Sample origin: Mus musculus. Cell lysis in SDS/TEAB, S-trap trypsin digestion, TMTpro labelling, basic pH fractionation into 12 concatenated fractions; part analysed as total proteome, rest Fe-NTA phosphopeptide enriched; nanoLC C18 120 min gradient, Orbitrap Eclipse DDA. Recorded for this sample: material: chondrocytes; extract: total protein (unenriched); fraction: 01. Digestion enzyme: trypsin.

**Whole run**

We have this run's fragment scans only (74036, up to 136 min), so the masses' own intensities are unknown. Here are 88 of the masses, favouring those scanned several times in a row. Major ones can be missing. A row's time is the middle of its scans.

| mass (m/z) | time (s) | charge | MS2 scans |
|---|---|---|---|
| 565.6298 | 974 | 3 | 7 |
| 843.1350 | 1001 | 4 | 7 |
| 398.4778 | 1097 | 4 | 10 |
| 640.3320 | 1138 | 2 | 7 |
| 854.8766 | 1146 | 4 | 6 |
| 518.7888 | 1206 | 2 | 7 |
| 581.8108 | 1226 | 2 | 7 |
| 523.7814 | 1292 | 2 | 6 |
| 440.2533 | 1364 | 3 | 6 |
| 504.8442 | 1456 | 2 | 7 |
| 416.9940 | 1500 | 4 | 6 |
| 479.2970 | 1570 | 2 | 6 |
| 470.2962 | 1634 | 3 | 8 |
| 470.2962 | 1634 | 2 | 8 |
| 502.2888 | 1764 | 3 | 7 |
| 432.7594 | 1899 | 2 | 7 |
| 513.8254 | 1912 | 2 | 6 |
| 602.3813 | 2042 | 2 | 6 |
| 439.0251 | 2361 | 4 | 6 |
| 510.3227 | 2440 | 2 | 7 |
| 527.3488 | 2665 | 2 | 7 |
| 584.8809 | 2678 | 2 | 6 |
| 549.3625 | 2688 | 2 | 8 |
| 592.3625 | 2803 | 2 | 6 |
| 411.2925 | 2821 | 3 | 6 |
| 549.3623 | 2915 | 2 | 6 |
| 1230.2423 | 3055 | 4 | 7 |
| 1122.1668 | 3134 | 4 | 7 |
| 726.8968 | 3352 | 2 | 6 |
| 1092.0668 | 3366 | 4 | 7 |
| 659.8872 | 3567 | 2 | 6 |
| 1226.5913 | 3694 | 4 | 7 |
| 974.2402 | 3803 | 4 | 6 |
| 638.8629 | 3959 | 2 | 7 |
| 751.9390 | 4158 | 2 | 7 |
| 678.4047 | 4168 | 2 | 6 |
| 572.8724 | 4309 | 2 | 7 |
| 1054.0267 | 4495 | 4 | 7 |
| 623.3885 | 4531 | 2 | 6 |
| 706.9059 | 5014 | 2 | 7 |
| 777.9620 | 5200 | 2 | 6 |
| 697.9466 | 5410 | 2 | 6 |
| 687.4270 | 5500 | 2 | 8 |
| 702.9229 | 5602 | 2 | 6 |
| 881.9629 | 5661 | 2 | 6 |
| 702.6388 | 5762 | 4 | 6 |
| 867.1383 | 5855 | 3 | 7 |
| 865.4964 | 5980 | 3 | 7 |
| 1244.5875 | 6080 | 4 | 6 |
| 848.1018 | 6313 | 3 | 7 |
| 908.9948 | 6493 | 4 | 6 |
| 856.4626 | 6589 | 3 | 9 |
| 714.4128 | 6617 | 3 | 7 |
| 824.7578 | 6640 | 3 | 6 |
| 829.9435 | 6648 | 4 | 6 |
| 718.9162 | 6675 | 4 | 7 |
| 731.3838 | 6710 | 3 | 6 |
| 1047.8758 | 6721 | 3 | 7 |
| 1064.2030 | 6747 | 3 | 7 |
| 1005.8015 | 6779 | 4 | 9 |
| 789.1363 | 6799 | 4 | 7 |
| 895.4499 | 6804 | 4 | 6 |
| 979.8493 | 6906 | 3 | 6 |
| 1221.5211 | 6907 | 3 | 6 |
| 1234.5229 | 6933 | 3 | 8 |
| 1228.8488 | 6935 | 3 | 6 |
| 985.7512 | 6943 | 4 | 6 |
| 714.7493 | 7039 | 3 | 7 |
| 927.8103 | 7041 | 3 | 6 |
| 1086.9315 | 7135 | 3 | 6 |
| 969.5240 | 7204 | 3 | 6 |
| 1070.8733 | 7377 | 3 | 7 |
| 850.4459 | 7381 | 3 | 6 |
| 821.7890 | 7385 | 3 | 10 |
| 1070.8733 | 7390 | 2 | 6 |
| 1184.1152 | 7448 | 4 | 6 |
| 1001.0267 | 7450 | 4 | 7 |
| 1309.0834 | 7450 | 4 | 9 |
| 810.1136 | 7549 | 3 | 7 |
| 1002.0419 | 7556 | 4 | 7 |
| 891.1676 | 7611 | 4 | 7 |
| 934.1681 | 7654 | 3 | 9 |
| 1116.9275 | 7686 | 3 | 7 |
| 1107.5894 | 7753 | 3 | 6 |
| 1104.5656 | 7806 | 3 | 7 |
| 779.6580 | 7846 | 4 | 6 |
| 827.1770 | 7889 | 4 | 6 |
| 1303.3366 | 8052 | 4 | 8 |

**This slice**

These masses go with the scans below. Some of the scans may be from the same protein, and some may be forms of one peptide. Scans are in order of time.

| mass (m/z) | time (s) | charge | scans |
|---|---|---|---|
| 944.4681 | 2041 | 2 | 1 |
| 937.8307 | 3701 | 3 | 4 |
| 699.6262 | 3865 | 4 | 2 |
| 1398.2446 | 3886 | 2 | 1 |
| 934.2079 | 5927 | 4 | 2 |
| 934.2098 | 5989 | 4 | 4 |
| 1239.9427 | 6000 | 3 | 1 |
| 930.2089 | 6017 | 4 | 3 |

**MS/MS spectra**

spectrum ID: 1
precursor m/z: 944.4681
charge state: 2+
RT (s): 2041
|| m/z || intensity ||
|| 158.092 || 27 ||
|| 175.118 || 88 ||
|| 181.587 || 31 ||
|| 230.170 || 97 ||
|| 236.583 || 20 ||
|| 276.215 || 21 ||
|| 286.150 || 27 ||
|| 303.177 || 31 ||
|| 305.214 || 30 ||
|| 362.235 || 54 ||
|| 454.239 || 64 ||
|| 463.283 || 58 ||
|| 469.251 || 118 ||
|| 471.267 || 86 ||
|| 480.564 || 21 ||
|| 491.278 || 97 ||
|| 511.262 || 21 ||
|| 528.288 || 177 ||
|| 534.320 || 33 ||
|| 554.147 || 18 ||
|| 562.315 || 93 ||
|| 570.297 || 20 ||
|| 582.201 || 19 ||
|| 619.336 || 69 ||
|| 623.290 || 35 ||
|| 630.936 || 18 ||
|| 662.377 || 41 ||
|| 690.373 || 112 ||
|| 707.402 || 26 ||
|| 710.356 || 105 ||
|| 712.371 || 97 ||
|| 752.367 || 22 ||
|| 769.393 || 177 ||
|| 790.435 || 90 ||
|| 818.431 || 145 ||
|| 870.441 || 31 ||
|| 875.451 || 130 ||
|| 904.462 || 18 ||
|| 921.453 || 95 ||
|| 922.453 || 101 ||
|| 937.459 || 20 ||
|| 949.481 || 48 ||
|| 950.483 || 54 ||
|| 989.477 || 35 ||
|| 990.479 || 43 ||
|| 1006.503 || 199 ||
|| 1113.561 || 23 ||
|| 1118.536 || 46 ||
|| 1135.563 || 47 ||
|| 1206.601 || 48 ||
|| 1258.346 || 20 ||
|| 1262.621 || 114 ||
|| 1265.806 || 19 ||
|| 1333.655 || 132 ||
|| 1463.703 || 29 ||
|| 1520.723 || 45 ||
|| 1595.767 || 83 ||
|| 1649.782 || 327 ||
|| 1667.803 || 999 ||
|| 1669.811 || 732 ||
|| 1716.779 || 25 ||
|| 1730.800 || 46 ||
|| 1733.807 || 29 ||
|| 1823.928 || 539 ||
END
Candidate sequences:
- [+304.2071]-GEAGAQGPM[+15.9949]GPSGPAGAR | 99%
From: Collagen alpha-1(II) chain (Col2a1, P28481)
What each peak is: y1-NH3 158.092, y1 175.118, y3-NH3 286.150, y3 303.177, cleaved tag 305.214, b1 362.235, y5-NH3 454.239, a2 463.283, y5 471.267, b2 491.278, y6-NH3 511.262, y6 528.288, a3 534.320, b3 562.315, b4 619.336, a5 662.377, b5 690.373, y8 712.371, y9-NH3 752.367, y9 769.393, a6 790.435, b6 818.431, b7 875.451, y11-CH4SO 949.481, y11-CH4SO isotope 950.483, y12-CH4SO 1006.503, y15-CH4SO 1262.621, y16-CH4SO 1333.655

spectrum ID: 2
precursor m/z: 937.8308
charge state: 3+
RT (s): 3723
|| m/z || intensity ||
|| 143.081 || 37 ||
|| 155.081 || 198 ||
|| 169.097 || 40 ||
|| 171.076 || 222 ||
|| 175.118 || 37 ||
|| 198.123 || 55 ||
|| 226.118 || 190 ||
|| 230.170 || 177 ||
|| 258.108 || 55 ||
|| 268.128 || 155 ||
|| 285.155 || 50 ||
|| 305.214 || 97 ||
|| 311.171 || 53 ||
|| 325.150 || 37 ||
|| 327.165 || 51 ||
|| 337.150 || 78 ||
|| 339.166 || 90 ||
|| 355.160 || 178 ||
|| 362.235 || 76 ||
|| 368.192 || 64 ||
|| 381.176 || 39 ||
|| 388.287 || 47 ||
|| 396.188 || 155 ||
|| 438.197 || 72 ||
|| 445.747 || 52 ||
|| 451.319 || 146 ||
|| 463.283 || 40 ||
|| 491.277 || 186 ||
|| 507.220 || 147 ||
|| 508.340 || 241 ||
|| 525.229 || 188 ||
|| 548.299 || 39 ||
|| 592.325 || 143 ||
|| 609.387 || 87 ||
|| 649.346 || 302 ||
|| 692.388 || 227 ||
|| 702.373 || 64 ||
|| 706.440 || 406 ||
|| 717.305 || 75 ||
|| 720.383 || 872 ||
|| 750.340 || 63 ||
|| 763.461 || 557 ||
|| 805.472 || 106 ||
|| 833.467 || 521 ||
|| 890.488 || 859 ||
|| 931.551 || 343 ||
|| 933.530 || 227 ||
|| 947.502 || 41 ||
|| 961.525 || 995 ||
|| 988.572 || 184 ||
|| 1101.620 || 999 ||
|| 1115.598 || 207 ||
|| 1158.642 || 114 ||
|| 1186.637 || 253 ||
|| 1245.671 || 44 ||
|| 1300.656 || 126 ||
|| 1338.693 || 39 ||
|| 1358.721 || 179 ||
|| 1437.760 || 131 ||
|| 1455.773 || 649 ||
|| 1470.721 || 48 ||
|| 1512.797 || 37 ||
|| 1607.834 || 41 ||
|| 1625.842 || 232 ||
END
Candidate sequences:
- [+304.2071]-GETGALGAPGAP[+15.9949]GPP[+15.9949]GSP[+15.9949]GPAGPTGK[+304.2071] | 90%
From: Collagen alpha-1(II) chain (Col2a1, P28481)
What each peak is: int P[+15.9949]G-CO 143.081, int PG 155.081, int AP 169.097, int P[+15.9949]G 171.076, int GAP 226.118, int P[+15.9949]GS 258.108, int P[+15.9949]GP 268.128, cleaved tag 305.214, int GPP[+15.9949]G 325.150, int AGPT 327.165, int PGAP[+15.9949] 339.166, int PP[+15.9949]GS 355.160, b1 362.235, int P[+15.9949]GPP[+15.9949] 381.176, int PGAP[+15.9949]G 396.188, int P[+15.9949]GPP[+15.9949]G 438.197, y1 451.319, a2 463.283, b2 491.277, y2 508.340, int P[+15.9949]GPP[+15.9949]GS 525.229, b3 592.325, y3 609.387, b4 649.346, a5 692.388, b5-H2O 702.373, y4 706.440, b5 720.383, y5 763.461, a6 805.472, b6 833.467, b7 890.488, y7 931.551, a8 933.530, b8 961.525, y8 988.572, y9 1101.620, b10 1115.598, a11 1158.642, b11 1186.637, y11 1245.671, b13-H2O 1338.693, y12 1358.721, y13-H2O 1437.760, y13 1455.773, y14 1512.797, y15-H2O 1607.834, y15 1625.842

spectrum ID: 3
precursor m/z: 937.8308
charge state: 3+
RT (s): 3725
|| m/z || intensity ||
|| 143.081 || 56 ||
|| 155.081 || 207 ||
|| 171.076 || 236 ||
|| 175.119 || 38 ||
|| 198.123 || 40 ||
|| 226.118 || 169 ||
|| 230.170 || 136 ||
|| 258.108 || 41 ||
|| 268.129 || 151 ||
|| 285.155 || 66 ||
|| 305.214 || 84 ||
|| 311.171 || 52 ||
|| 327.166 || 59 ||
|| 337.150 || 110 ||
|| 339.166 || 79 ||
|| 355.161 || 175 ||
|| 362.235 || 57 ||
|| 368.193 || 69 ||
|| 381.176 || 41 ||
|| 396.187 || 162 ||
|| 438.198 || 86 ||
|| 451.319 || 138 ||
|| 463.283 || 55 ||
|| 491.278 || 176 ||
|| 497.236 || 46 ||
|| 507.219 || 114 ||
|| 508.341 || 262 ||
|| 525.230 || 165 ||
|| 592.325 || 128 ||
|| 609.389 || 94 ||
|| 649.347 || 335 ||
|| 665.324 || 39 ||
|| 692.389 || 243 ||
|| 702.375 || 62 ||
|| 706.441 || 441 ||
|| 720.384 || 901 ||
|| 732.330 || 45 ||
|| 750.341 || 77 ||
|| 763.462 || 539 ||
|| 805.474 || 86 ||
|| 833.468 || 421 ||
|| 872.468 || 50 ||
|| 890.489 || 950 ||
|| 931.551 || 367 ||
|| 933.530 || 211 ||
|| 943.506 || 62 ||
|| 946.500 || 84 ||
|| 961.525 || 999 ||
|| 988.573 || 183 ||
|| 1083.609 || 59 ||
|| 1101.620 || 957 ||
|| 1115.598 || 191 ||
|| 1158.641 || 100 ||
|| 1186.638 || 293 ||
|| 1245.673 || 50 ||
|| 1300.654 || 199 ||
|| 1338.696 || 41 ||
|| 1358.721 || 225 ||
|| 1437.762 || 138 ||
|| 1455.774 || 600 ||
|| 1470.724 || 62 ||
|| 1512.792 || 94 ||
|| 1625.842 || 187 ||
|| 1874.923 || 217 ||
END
Same precursor as scan 2 and at about the same time. Shared peaks include that scan's y7, y8, y9, y11, y12, y13, y14 and y15.
Candidate sequences:
- [+304.2071]-GETGALGAPGAP[+15.9949]GPP[+15.9949]GSP[+15.9949]GPAGPTGK[+304.2071] | 90%
From: Collagen alpha-1(II) chain (Col2a1, P28481)
What each peak is: int P[+15.9949]G-CO 143.081, int PG 155.081, int P[+15.9949]G 171.076, int GAP 226.118, int P[+15.9949]GS 258.108, int P[+15.9949]GP 268.129, cleaved tag 305.214, int AGPT 327.166, int PGAP[+15.9949] 339.166, int PP[+15.9949]GS 355.161, b1 362.235, int P[+15.9949]GPP[+15.9949] 381.176, int PGAP[+15.9949]G 396.187, int P[+15.9949]GPP[+15.9949]G 438.198, y1 451.319, a2 463.283, b2 491.278, y2 508.341, int P[+15.9949]GPP[+15.9949]GS 525.230, b3 592.325, y3 609.389, b4 649.347, a5 692.389, b5-H2O 702.375, y4 706.441, b5 720.384, y5 763.462, a6 805.474, b6 833.468, b7 890.489, y7 931.551, a8 933.530, b8 961.525, y8 988.573, y9-H2O 1083.609, y9 1101.620, b10 1115.598, a11 1158.641, b11 1186.638, y11 1245.673, b13-H2O 1338.696, y12 1358.721, y13-H2O 1437.762, y13 1455.774, y14 1512.792, y15 1625.842

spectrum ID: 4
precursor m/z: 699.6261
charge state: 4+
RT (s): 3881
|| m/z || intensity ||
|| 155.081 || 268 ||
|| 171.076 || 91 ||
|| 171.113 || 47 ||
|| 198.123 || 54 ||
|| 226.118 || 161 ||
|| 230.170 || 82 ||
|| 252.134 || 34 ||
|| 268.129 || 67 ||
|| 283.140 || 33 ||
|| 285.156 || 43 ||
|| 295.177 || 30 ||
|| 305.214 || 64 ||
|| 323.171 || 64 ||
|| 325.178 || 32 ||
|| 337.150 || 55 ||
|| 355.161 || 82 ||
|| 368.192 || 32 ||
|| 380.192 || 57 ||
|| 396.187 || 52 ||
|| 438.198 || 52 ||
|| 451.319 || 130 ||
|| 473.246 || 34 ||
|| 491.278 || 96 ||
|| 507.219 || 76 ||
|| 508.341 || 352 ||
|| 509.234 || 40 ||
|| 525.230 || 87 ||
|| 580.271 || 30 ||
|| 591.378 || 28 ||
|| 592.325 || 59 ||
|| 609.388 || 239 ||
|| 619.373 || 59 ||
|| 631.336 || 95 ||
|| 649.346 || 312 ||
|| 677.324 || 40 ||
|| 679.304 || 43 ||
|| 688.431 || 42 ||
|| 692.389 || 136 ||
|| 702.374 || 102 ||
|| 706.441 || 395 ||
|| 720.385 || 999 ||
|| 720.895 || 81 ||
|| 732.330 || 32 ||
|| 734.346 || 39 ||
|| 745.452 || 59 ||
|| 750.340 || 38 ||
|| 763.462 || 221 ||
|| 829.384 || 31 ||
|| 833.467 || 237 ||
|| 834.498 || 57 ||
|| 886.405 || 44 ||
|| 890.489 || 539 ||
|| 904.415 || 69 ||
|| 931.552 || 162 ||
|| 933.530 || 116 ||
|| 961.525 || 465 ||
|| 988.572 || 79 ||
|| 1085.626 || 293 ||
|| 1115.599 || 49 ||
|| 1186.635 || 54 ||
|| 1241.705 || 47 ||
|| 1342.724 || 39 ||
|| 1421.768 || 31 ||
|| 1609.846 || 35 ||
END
Compared with scan 2, this peptide measures about 16.00 Da lighter. Recurring here: scan 2's b11, y1, y2, y3, y4, y5, y7 and y8. Moved by the same mass: that scan's y9 to 1085.626, y12 to 1342.724, y15 to 1609.846.
Candidate sequences:
- [+304.2071]-GETGALGAPGAP[+15.9949]GPP[+15.9949]GSPGPAGPTGK[+304.2071] | 65%
- anything else | 35%
From: Collagen alpha-1(II) chain (Col2a1, P28481), if the peptide is right
What each peak is: int PG 155.081, int P[+15.9949]G 171.076, int LG 171.113, int GAP 226.118, int PGP 252.134, int P[+15.9949]GP 268.129, int GAPG 283.140, cleaved tag 305.214, int PGPA 323.171, int PP[+15.9949]GS 355.161, int PGPAG 380.192, int PGAP[+15.9949]G 396.187, int P[+15.9949]GPP[+15.9949]G 438.198, y1 451.319, b2 491.278, y2 508.341, int PP[+15.9949]GSPG 509.234, int P[+15.9949]GPP[+15.9949]GS 525.230, y3-H2O 591.378, b3 592.325, y3 609.388, b4-H2O 631.336, b4 649.346, y4-H2O 688.431, a5 692.389, b5-H2O 702.374, y4 706.441, b5 720.385, y5-H2O 745.452, y5 763.462, b6 833.467, y6 834.498, b7 890.489, y7 931.552, a8 933.530, b8 961.525, y8 988.572, y9 1085.626, b10 1115.599, b11 1186.635, y12 1342.724, y13-H2O 1421.768, y15 1609.846

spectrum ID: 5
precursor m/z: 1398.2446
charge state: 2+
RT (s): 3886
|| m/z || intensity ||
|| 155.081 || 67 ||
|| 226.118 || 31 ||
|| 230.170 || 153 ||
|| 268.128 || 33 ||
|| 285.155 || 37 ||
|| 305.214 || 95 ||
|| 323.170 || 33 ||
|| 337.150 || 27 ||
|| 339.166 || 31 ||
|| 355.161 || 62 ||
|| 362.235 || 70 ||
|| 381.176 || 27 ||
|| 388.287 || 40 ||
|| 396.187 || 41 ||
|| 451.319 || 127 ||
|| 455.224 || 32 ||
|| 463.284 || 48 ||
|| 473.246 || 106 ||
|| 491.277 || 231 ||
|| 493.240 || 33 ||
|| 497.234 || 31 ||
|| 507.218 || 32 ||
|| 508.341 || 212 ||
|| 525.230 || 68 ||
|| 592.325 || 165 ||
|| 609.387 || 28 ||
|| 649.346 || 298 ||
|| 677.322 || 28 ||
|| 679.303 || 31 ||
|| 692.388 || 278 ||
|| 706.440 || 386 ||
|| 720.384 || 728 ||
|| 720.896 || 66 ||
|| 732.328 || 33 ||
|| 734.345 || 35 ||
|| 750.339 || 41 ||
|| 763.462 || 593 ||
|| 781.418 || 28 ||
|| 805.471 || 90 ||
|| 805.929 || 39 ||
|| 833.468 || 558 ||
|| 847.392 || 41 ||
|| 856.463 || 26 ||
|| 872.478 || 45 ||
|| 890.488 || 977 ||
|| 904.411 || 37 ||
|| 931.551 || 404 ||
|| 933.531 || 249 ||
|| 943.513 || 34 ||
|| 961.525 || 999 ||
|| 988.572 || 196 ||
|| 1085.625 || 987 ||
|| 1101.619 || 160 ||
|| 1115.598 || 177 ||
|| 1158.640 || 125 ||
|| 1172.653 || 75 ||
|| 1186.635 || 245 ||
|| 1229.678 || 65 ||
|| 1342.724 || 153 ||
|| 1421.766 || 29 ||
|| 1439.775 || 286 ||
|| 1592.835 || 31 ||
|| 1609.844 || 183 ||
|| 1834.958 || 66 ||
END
Relative to scan 2, this peptide measures about 16.00 Da lighter. The peaks in common include scan 2's b11, y1, y2, y3, y4, y5, y7 and y8. Moved by the same mass: scan 2's y9 to 1085.625, y11 to 1229.678, y12 to 1342.724, y13 to 1439.775, y15 to 1609.844.
Candidate sequences:
- [+304.2071]-GETGALGAPGAP[+15.9949]GPP[+15.9949]GSPGPAGPTGK[+304.2071] | 75%
- anything else | 25%
From: Collagen alpha-1(II) chain (Col2a1, P28481), if the peptide is right
What each peak is: int PG 155.081, int GAP 226.118, int P[+15.9949]GP 268.128, cleaved tag 305.214, int PGPA 323.170, int PGAP[+15.9949] 339.166, int PP[+15.9949]GS 355.161, b1 362.235, int P[+15.9949]GPP[+15.9949] 381.176, int PGAP[+15.9949]G 396.187, y1 451.319, a2 463.284, b2 491.277, int PGAP[+15.9949]GP 493.240, y2 508.341, int P[+15.9949]GPP[+15.9949]GS 525.230, b3 592.325, y3 609.387, b4 649.346, a5 692.388, y4 706.440, b5 720.384, y5 763.462, a6 805.471, b6 833.468, b7-H2O 872.478, b7 890.488, y7 931.551, a8 933.531, b8-H2O 943.513, b8 961.525, y8 988.572, y9 1085.625, b10 1115.598, a11 1158.640, y10 1172.653, b11 1186.635, y11 1229.678, y12 1342.724, y13-H2O 1421.766, y13 1439.775, y15 1609.844, y18 1834.958

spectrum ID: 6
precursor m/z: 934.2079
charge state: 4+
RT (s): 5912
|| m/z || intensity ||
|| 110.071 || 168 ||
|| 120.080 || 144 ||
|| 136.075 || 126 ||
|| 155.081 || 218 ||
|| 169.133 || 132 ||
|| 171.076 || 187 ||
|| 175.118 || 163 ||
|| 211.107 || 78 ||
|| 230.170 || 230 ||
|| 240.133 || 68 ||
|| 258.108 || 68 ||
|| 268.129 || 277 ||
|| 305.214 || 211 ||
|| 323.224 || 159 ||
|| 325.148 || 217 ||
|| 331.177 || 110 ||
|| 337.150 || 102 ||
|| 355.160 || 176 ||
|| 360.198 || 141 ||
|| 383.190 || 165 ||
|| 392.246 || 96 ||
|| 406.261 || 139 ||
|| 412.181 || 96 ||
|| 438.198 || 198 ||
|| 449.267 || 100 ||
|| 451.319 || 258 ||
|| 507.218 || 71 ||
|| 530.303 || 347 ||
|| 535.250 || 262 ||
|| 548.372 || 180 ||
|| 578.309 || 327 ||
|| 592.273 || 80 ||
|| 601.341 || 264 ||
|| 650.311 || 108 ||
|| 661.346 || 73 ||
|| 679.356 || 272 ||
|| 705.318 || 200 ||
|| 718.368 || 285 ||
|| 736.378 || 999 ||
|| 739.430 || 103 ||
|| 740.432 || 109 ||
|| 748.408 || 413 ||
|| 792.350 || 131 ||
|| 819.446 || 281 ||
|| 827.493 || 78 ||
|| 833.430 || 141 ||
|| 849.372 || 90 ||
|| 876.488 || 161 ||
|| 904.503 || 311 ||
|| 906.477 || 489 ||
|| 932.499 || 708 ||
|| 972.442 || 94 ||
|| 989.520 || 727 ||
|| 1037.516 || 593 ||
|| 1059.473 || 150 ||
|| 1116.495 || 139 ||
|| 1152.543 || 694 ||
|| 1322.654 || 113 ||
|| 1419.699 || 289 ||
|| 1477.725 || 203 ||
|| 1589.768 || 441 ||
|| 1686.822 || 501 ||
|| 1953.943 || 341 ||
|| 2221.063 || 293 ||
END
Candidate sequences:
- [+304.2071]-SGETGPVGP[+15.9949]PGSP[+15.9949]GPP[+15.9949]GP[+15.9949]PGPP[+15.9949]GPGIDMSAFAGLGQR | 10%
- [+304.2071]-SGETGPVGPP[+15.9949]GSP[+15.9949]GP[+15.9949]PGP[+15.9949]PGPP[+15.9949]GPGIDMSAFAGLGQR | 10%
- [+304.2071]-SGETGPVGP[+15.9949]PGSP[+15.9949]GP[+15.9949]PGPP[+15.9949]GPP[+15.9949]GPGIDMSAFAGLGQR | 10%
- [+304.2071]-SGETGPVGP[+15.9949]P[+15.9949]GSP[+15.9949]GPPGP[+15.9949]PGPP[+15.9949]GPGIDMSAFAGLGQR | 10%
- anything else | 60%
From: Collagen alpha-1(II) chain (Col2a1, P28481), if the peptide is right
What each peak is (best match): F immonium 120.080, int GP 155.081, int GP[+15.9949] 171.076, y1 175.118, int P[+15.9949]P 211.107, int GSP[+15.9949] 258.108, int GP[+15.9949]P 268.129, cleaved tag 305.214, int GP[+15.9949]PG 325.148, int P[+15.9949]PGS 355.160, y3 360.198, int PGID 383.190, b1 392.246, int PGSP[+15.9949]G 412.181, int P[+15.9949]GPP[+15.9949]G 438.198, b2 449.267, y5 530.303, int PP[+15.9949]GP[+15.9949]PG 535.250, b3 578.309, y6 601.341, b4-H2O 661.346, b4 679.356, b5-H2O 718.368, b5 736.378, y7 748.408, y8 819.446, b6 833.430, a7 904.503, y9 906.477, b7 932.499, b8 989.520, y10 1037.516, y11 1152.543, y13 1322.654, y14 1419.699, y16 1589.768, y17 1686.822, y20 1953.943, y23 2221.063

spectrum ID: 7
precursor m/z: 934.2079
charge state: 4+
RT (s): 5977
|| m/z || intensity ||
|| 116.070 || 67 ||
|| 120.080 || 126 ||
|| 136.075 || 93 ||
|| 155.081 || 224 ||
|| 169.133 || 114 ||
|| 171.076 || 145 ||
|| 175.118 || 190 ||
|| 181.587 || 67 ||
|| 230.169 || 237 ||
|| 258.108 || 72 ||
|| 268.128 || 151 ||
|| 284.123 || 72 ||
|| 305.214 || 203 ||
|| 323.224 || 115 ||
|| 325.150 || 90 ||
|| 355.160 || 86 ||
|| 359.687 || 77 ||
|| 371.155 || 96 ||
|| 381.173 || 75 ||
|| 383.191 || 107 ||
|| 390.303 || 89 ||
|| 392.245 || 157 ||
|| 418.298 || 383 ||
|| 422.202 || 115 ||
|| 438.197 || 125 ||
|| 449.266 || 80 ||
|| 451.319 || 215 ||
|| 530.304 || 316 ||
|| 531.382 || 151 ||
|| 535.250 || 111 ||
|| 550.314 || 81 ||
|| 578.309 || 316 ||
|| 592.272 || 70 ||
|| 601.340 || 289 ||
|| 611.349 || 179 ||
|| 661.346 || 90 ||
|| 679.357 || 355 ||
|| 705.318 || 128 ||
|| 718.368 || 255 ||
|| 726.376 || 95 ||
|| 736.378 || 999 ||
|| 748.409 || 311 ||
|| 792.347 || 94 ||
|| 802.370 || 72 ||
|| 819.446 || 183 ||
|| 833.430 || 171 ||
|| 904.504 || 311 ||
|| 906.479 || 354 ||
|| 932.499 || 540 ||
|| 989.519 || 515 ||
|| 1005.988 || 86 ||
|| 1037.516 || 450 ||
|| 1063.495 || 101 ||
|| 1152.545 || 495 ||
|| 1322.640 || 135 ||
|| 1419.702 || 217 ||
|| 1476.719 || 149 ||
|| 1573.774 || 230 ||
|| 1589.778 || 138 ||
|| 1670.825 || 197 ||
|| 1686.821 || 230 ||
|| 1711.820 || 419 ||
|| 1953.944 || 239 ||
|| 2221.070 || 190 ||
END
Candidate sequences:
- [+304.2071]-SGETGPVGP[+15.9949]P[+15.9949]GSPGPP[+15.9949]GP[+15.9949]P[+15.9949]GPPGPGIDMSAFAGLGQR | 20%
- [+304.2071]-SGETGPVGPP[+15.9949]GSP[+15.9949]GP[+15.9949]PGP[+15.9949]P[+15.9949]GPPGPGIDMSAFAGLGQR | 15%
- [+304.2071]-SGETGPVGP[+15.9949]P[+15.9949]GSP[+15.9949]GPPGP[+15.9949]P[+15.9949]GPPGPGIDMSAFAGLGQR | 15%
- [+304.2071]-SGETGPVGP[+15.9949]P[+15.9949]GSPGP[+15.9949]PGPP[+15.9949]GPP[+15.9949]GPGIDMSAFAGLGQR | 10%
- anything else | 40%
From: Collagen alpha-1(II) chain (Col2a1, P28481), if the peptide is right
What each peak is (best match): F immonium 120.080, int GP 155.081, int GP[+15.9949] 171.076, y1 175.118, int P[+15.9949]GS 258.108, int GPP[+15.9949] 268.128, int GP[+15.9949]P[+15.9949] 284.123, cleaved tag 305.214, int GPP[+15.9949]G 325.150, int P[+15.9949]GSP 355.160, int P[+15.9949]P[+15.9949]GS 371.155, int PP[+15.9949]GP[+15.9949] 381.173, int VGP[+15.9949]P[+15.9949] 383.191, b1 392.245, int PGPP[+15.9949]G 422.202, b2 449.266, y5 530.304, int PGPP[+15.9949]GP[+15.9949] 535.250, a3 550.314, b3 578.309, y6 601.340, b4-H2O 661.346, b4 679.357, b5-H2O 718.368, b5 736.378, y7 748.409, y8 819.446, b6 833.430, a7 904.504, y9 906.479, b7 932.499, b8 989.519, y21++ 1005.988, y10 1037.516, y11 1152.545, y13 1322.640, y14 1419.702, y15 1476.719, y16 1573.774, y17 1670.825, y20 1953.944, y23 2221.070

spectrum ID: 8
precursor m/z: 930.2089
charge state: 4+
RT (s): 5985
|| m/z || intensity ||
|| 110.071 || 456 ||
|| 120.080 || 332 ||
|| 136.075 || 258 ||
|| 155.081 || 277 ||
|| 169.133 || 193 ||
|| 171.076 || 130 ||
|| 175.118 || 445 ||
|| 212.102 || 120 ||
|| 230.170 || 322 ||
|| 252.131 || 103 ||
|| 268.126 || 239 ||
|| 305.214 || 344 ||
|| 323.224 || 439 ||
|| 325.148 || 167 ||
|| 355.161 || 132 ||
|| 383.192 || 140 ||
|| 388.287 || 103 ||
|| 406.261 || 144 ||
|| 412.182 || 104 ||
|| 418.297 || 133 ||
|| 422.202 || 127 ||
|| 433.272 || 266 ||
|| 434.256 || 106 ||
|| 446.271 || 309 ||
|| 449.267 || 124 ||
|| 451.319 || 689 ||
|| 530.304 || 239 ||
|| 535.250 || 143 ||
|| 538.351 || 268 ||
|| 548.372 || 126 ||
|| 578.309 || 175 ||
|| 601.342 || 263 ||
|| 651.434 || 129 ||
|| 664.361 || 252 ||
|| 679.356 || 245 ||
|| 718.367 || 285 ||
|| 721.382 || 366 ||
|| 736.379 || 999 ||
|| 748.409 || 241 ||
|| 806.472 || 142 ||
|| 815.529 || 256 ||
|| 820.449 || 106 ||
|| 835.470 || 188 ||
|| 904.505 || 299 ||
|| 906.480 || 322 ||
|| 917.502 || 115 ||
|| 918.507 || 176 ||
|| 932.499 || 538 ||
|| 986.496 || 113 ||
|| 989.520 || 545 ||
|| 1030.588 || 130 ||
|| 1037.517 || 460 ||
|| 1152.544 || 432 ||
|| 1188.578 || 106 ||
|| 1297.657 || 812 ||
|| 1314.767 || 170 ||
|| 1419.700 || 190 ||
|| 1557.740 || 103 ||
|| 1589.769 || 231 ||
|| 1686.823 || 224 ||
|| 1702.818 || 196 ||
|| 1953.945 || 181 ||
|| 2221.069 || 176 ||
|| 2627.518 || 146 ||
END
Candidate sequences:
- [+304.2071]-SGETGPVGP[+15.9949]P[+15.9949]GSPGPPGP[+15.9949]PGPPGP[+15.9949]GIDMSAFAGLGQR | 5%
- [+304.2071]-SGETGPVGP[+15.9949]PGSPGPP[+15.9949]GP[+15.9949]PGPPGP[+15.9949]GIDMSAFAGLGQR | 5%
- [+304.2071]-SGETGPVGPPGSP[+15.9949]GP[+15.9949]PGP[+15.9949]PGPPGP[+15.9949]GIDMSAFAGLGQR | 5%
- [+304.2071]-SGETGPVGPP[+15.9949]GSPGP[+15.9949]PGP[+15.9949]PGPPGP[+15.9949]GIDMSAFAGLGQR | 5%
- anything else | 80%
From: Collagen alpha-1(II) chain (Col2a1, P28481), if the peptide is right
What each peak is (best match): F immonium 120.080, y1 175.118, int PGP 252.131, int PGP[+15.9949] 268.126, cleaved tag 305.214, int GP[+15.9949]PG 325.148, int P[+15.9949]GSP 355.161, int VGP[+15.9949]P[+15.9949] 383.192, int P[+15.9949]GSPG 412.182, int PGP[+15.9949]PG 422.202, b2 449.267, y5 530.304, b3 578.309, y6 601.342, b4 679.356, b5 736.379, y7 748.409, a7 904.505, y9 906.480, b7 932.499, b8 989.520, y10 1037.517, y11 1152.544, y16 1589.769, y17 1686.823, y20 1953.945

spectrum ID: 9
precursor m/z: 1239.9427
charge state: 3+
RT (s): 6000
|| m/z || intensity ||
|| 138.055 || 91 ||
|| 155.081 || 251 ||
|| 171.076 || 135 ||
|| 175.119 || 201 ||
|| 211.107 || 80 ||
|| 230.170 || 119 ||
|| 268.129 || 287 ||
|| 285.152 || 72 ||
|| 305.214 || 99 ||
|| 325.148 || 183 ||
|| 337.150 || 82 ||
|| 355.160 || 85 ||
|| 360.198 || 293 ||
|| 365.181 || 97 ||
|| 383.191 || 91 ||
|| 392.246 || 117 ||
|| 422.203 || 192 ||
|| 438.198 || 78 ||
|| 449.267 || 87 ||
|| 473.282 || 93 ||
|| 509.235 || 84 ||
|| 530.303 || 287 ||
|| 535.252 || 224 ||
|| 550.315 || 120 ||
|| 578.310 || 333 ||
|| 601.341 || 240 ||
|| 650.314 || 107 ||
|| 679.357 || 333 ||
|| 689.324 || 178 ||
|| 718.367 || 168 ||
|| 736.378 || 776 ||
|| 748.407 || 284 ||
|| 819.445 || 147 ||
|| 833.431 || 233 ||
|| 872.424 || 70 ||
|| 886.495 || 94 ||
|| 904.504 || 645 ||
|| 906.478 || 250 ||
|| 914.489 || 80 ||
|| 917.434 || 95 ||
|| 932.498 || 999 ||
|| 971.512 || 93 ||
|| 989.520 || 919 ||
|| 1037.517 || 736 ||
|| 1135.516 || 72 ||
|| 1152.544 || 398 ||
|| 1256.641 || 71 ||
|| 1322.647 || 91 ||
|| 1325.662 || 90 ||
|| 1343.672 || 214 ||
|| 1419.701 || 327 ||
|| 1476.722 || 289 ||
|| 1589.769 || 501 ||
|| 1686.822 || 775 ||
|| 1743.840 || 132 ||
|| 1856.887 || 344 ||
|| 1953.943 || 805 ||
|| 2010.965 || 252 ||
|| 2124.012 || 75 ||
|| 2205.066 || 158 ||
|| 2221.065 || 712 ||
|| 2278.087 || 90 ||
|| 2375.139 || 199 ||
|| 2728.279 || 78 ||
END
Candidate sequences:
- [+304.2071]-SGETGPVGPP[+15.9949]GSPGPP[+15.9949]GPP[+15.9949]GPP[+15.9949]GPGIDMSAFAGLGQR | 50%
- [+304.2071]-SGETGPVGPP[+15.9949]GSP[+15.9949]GPPGPP[+15.9949]GPP[+15.9949]GPGIDMSAFAGLGQR | 15%
- anything else | 35%
From: Collagen alpha-1(II) chain (Col2a1, P28481), if the peptide is right
What each peak is (best match): int GP 155.081, int P[+15.9949]G 171.076, y1 175.119, int PP[+15.9949] 211.107, int GPP[+15.9949] 268.129, cleaved tag 305.214, int GPP[+15.9949]G 325.148, int PP[+15.9949]GS 355.160, y3 360.198, int PGPP[+15.9949] 365.181, int PGID 383.191, b1 392.246, int PGPP[+15.9949]G 422.203, int P[+15.9949]GPP[+15.9949]G 438.198, b2 449.267, y4 473.282, int PP[+15.9949]GSPG 509.235, y5 530.303, int PP[+15.9949]GPP[+15.9949]G 535.252, a3 550.315, b3 578.310, y6 601.341, b4 679.357, b5-H2O 718.367, b5 736.378, y7 748.407, y8 819.445, b6 833.431, y18++ 872.424, a7 904.504, y9 906.478, b7-H2O 914.489, b7 932.498, b8-H2O 971.512, b8 989.520, y10 1037.517, y11-NH3 1135.516, y11 1152.544, b11 1256.641, y13 1322.647, b12-H2O 1325.662, b12 1343.672, y14 1419.701, y15 1476.722, y16 1589.769, y17 1686.822, y18 1743.840, y19 1856.887, y20 1953.943, y21 2010.965, y22 2124.012, y23 2221.065, y24 2278.087, y25 2375.139

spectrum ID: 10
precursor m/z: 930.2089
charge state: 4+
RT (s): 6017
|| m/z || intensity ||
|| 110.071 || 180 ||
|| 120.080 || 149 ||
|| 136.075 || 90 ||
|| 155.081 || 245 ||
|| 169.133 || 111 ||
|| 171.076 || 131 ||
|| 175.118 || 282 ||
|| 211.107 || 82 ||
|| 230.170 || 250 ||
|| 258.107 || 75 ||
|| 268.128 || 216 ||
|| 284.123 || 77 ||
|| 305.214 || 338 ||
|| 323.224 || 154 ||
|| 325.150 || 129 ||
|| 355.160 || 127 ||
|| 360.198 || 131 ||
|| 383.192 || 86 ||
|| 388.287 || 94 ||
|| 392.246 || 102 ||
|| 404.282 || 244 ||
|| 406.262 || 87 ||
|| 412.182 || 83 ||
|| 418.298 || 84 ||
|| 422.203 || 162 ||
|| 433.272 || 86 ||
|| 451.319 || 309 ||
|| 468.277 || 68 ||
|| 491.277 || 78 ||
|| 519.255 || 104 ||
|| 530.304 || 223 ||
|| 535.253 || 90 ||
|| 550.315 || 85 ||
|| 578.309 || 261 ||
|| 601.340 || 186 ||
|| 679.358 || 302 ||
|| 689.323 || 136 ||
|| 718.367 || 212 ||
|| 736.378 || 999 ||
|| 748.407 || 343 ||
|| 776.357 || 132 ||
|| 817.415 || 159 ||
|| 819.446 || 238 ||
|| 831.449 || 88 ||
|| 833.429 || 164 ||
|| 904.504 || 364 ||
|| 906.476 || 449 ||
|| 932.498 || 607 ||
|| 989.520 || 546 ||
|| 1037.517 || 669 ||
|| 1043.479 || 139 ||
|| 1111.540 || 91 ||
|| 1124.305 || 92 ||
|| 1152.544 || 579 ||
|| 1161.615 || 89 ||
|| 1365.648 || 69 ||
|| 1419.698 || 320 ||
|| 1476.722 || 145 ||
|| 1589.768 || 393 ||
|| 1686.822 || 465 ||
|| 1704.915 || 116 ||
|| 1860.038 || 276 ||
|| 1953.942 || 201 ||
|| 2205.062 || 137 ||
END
Candidate sequences:
- [+304.2071]-SGETGPVGPP[+15.9949]GSP[+15.9949]GPPGPP[+15.9949]GPP[+15.9949]GPGIDMSAFAGLGQR | 20%
- [+304.2071]-SGETGPVGPP[+15.9949]GSPGPP[+15.9949]GPP[+15.9949]GPP[+15.9949]GPGIDMSAFAGLGQR | 15%
- [+304.2071]-SGETGPVGPPGSP[+15.9949]GPP[+15.9949]GPP[+15.9949]GPP[+15.9949]GPGIDMSAFAGLGQR | 15%
- [+304.2071]-SGETGPVGPP[+15.9949]GSP[+15.9949]GPP[+15.9949]GPPGPP[+15.9949]GPGIDMSAFAGLGQR | 10%
- anything else | 40%
From: Collagen alpha-1(II) chain (Col2a1, P28481), if the peptide is right
What each peak is (best match): F immonium 120.080, int GP 155.081, int P[+15.9949]G 171.076, y1 175.118, int PP[+15.9949] 211.107, int P[+15.9949]GS 258.107, int GPP[+15.9949] 268.128, cleaved tag 305.214, int GPP[+15.9949]G 325.150, int PP[+15.9949]GS 355.160, y3 360.198, int PGID 383.192, b1 392.246, int P[+15.9949]GPPG 422.203, int P[+15.9949]GPPGP 519.255, y5 530.304, int PP[+15.9949]GPP[+15.9949]G 535.253, a3 550.315, b3 578.309, y6 601.340, b4 679.358, b5-H2O 718.367, b5 736.378, y7 748.407, y8 819.446, b6 833.429, a7 904.504, y9 906.476, b7 932.498, b8 989.520, y10 1037.517, y11 1152.544, y14 1419.698, y15 1476.722, y16 1589.768, y17 1686.822, y20 1953.942, y23 2205.062

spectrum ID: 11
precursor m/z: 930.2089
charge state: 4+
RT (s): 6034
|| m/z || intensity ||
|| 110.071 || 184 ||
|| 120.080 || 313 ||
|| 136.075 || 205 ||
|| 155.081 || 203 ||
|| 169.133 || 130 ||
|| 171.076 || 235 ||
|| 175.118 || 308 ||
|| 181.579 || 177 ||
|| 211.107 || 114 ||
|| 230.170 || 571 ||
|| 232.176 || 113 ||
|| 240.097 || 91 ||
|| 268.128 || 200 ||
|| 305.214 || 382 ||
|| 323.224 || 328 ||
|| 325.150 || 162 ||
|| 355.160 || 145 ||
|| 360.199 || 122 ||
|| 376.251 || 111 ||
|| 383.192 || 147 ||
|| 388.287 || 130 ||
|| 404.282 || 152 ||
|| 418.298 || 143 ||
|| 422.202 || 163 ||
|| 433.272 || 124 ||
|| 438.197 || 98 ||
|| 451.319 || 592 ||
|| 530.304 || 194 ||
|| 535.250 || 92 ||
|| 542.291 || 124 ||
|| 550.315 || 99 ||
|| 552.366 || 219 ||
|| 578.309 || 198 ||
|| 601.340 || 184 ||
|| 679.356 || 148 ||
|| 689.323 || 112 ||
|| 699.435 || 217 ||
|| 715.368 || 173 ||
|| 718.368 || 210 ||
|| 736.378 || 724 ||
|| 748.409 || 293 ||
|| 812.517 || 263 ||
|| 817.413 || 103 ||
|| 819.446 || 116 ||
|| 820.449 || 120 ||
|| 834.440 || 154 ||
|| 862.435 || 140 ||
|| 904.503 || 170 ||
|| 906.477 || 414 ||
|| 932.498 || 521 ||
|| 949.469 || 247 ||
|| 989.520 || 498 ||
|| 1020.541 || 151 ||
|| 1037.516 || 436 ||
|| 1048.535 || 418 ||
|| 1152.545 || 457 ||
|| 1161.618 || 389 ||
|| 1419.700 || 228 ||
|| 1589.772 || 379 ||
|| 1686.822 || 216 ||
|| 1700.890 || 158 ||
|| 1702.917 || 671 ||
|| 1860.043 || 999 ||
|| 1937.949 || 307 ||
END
Candidate sequences:
- [+304.2071]-SGETGPVGP[+15.9949]P[+15.9949]GSP[+15.9949]GPPGPPGPP[+15.9949]GPGIDMSAFAGLGQR | 15%
- [+304.2071]-SGETGPVGP[+15.9949]PGSP[+15.9949]GPP[+15.9949]GPPGPP[+15.9949]GPGIDMSAFAGLGQR | 15%
- [+304.2071]-SGETGPVGPP[+15.9949]GSP[+15.9949]GP[+15.9949]PGPPGPP[+15.9949]GPGIDMSAFAGLGQR | 15%
- [+304.2071]-SGETGPVGPPGSP[+15.9949]GP[+15.9949]P[+15.9949]GPPGPP[+15.9949]GPGIDMSAFAGLGQR | 10%
- anything else | 45%
From: Collagen alpha-1(II) chain (Col2a1, P28481), if the peptide is right
What each peak is (best match): F immonium 120.080, y1 175.118, int P[+15.9949]GP 268.128, cleaved tag 305.214, int GPP[+15.9949]G 325.150, int SP[+15.9949]GP 355.160, y3 360.199, int VGP[+15.9949]P[+15.9949] 383.192, int P[+15.9949]GPPG 422.202, y5 530.304, a3 550.315, b3 578.309, y6 601.340, b4 679.356, b5-H2O 718.368, b5 736.378, y7 748.409, y8 819.446, y8 isotope 820.449, a7 904.503, y9 906.477, b7 932.498, b8 989.520, y10 1037.516, y11 1152.545, y14 1419.700, y16 1589.772, y17 1686.822, y20 1937.949

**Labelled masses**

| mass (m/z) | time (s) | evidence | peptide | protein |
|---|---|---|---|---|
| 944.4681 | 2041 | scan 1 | [+304.2071]-GEAGAQGPM[+15.9949]GPSGPAGAR | Col2a1 |
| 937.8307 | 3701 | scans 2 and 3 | [+304.2071]-GETGALGAPGAP[+15.9949]GPP[+15.9949]GSP[+15.9949]GPAGPTGK[+304.2071] | Col2a1 |
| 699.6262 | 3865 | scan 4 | [+304.2071]-GETGALGAPGAP[+15.9949]GPP[+15.9949]GSPGPAGPTGK[+304.2071] (uncertain) | Col2a1, if the peptide is right |
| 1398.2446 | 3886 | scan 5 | [+304.2071]-GETGALGAPGAP[+15.9949]GPP[+15.9949]GSPGPAGPTGK[+304.2071] (uncertain) | Col2a1, if the peptide is right |
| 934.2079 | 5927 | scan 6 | [+304.2071]-SGETGPVGP[+15.9949]PGSP[+15.9949]GPP[+15.9949]GP[+15.9949]PGPP[+15.9949]GPGIDMSAFAGLGQR (only a guess) | Col2a1, if the peptide is right |
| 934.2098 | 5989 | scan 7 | [+304.2071]-SGETGPVGP[+15.9949]P[+15.9949]GSPGPP[+15.9949]GP[+15.9949]P[+15.9949]GPPGPGIDMSAFAGLGQR (only a guess) | Col2a1, if the peptide is right |
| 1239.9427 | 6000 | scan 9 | [+304.2071]-SGETGPVGPP[+15.9949]GSPGPP[+15.9949]GPP[+15.9949]GPP[+15.9949]GPGIDMSAFAGLGQR (uncertain) | Col2a1, if the peptide is right |
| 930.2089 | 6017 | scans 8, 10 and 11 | [+304.2071]-SGETGPVGPP[+15.9949]GSP[+15.9949]GPPGPP[+15.9949]GPP[+15.9949]GPGIDMSAFAGLGQR (only a guess) | Col2a1, if the peptide is right |

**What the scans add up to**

- Scans 1, 2 and 3: 2 peptides of Collagen alpha-1(II) chain (Col2a1, P28481). These scans cover residues 1059-1084 and 1089-1106 of its 1487 residues. Scans 4, 5, 6, 7, 8, 9, 10 and 11 may belong here too.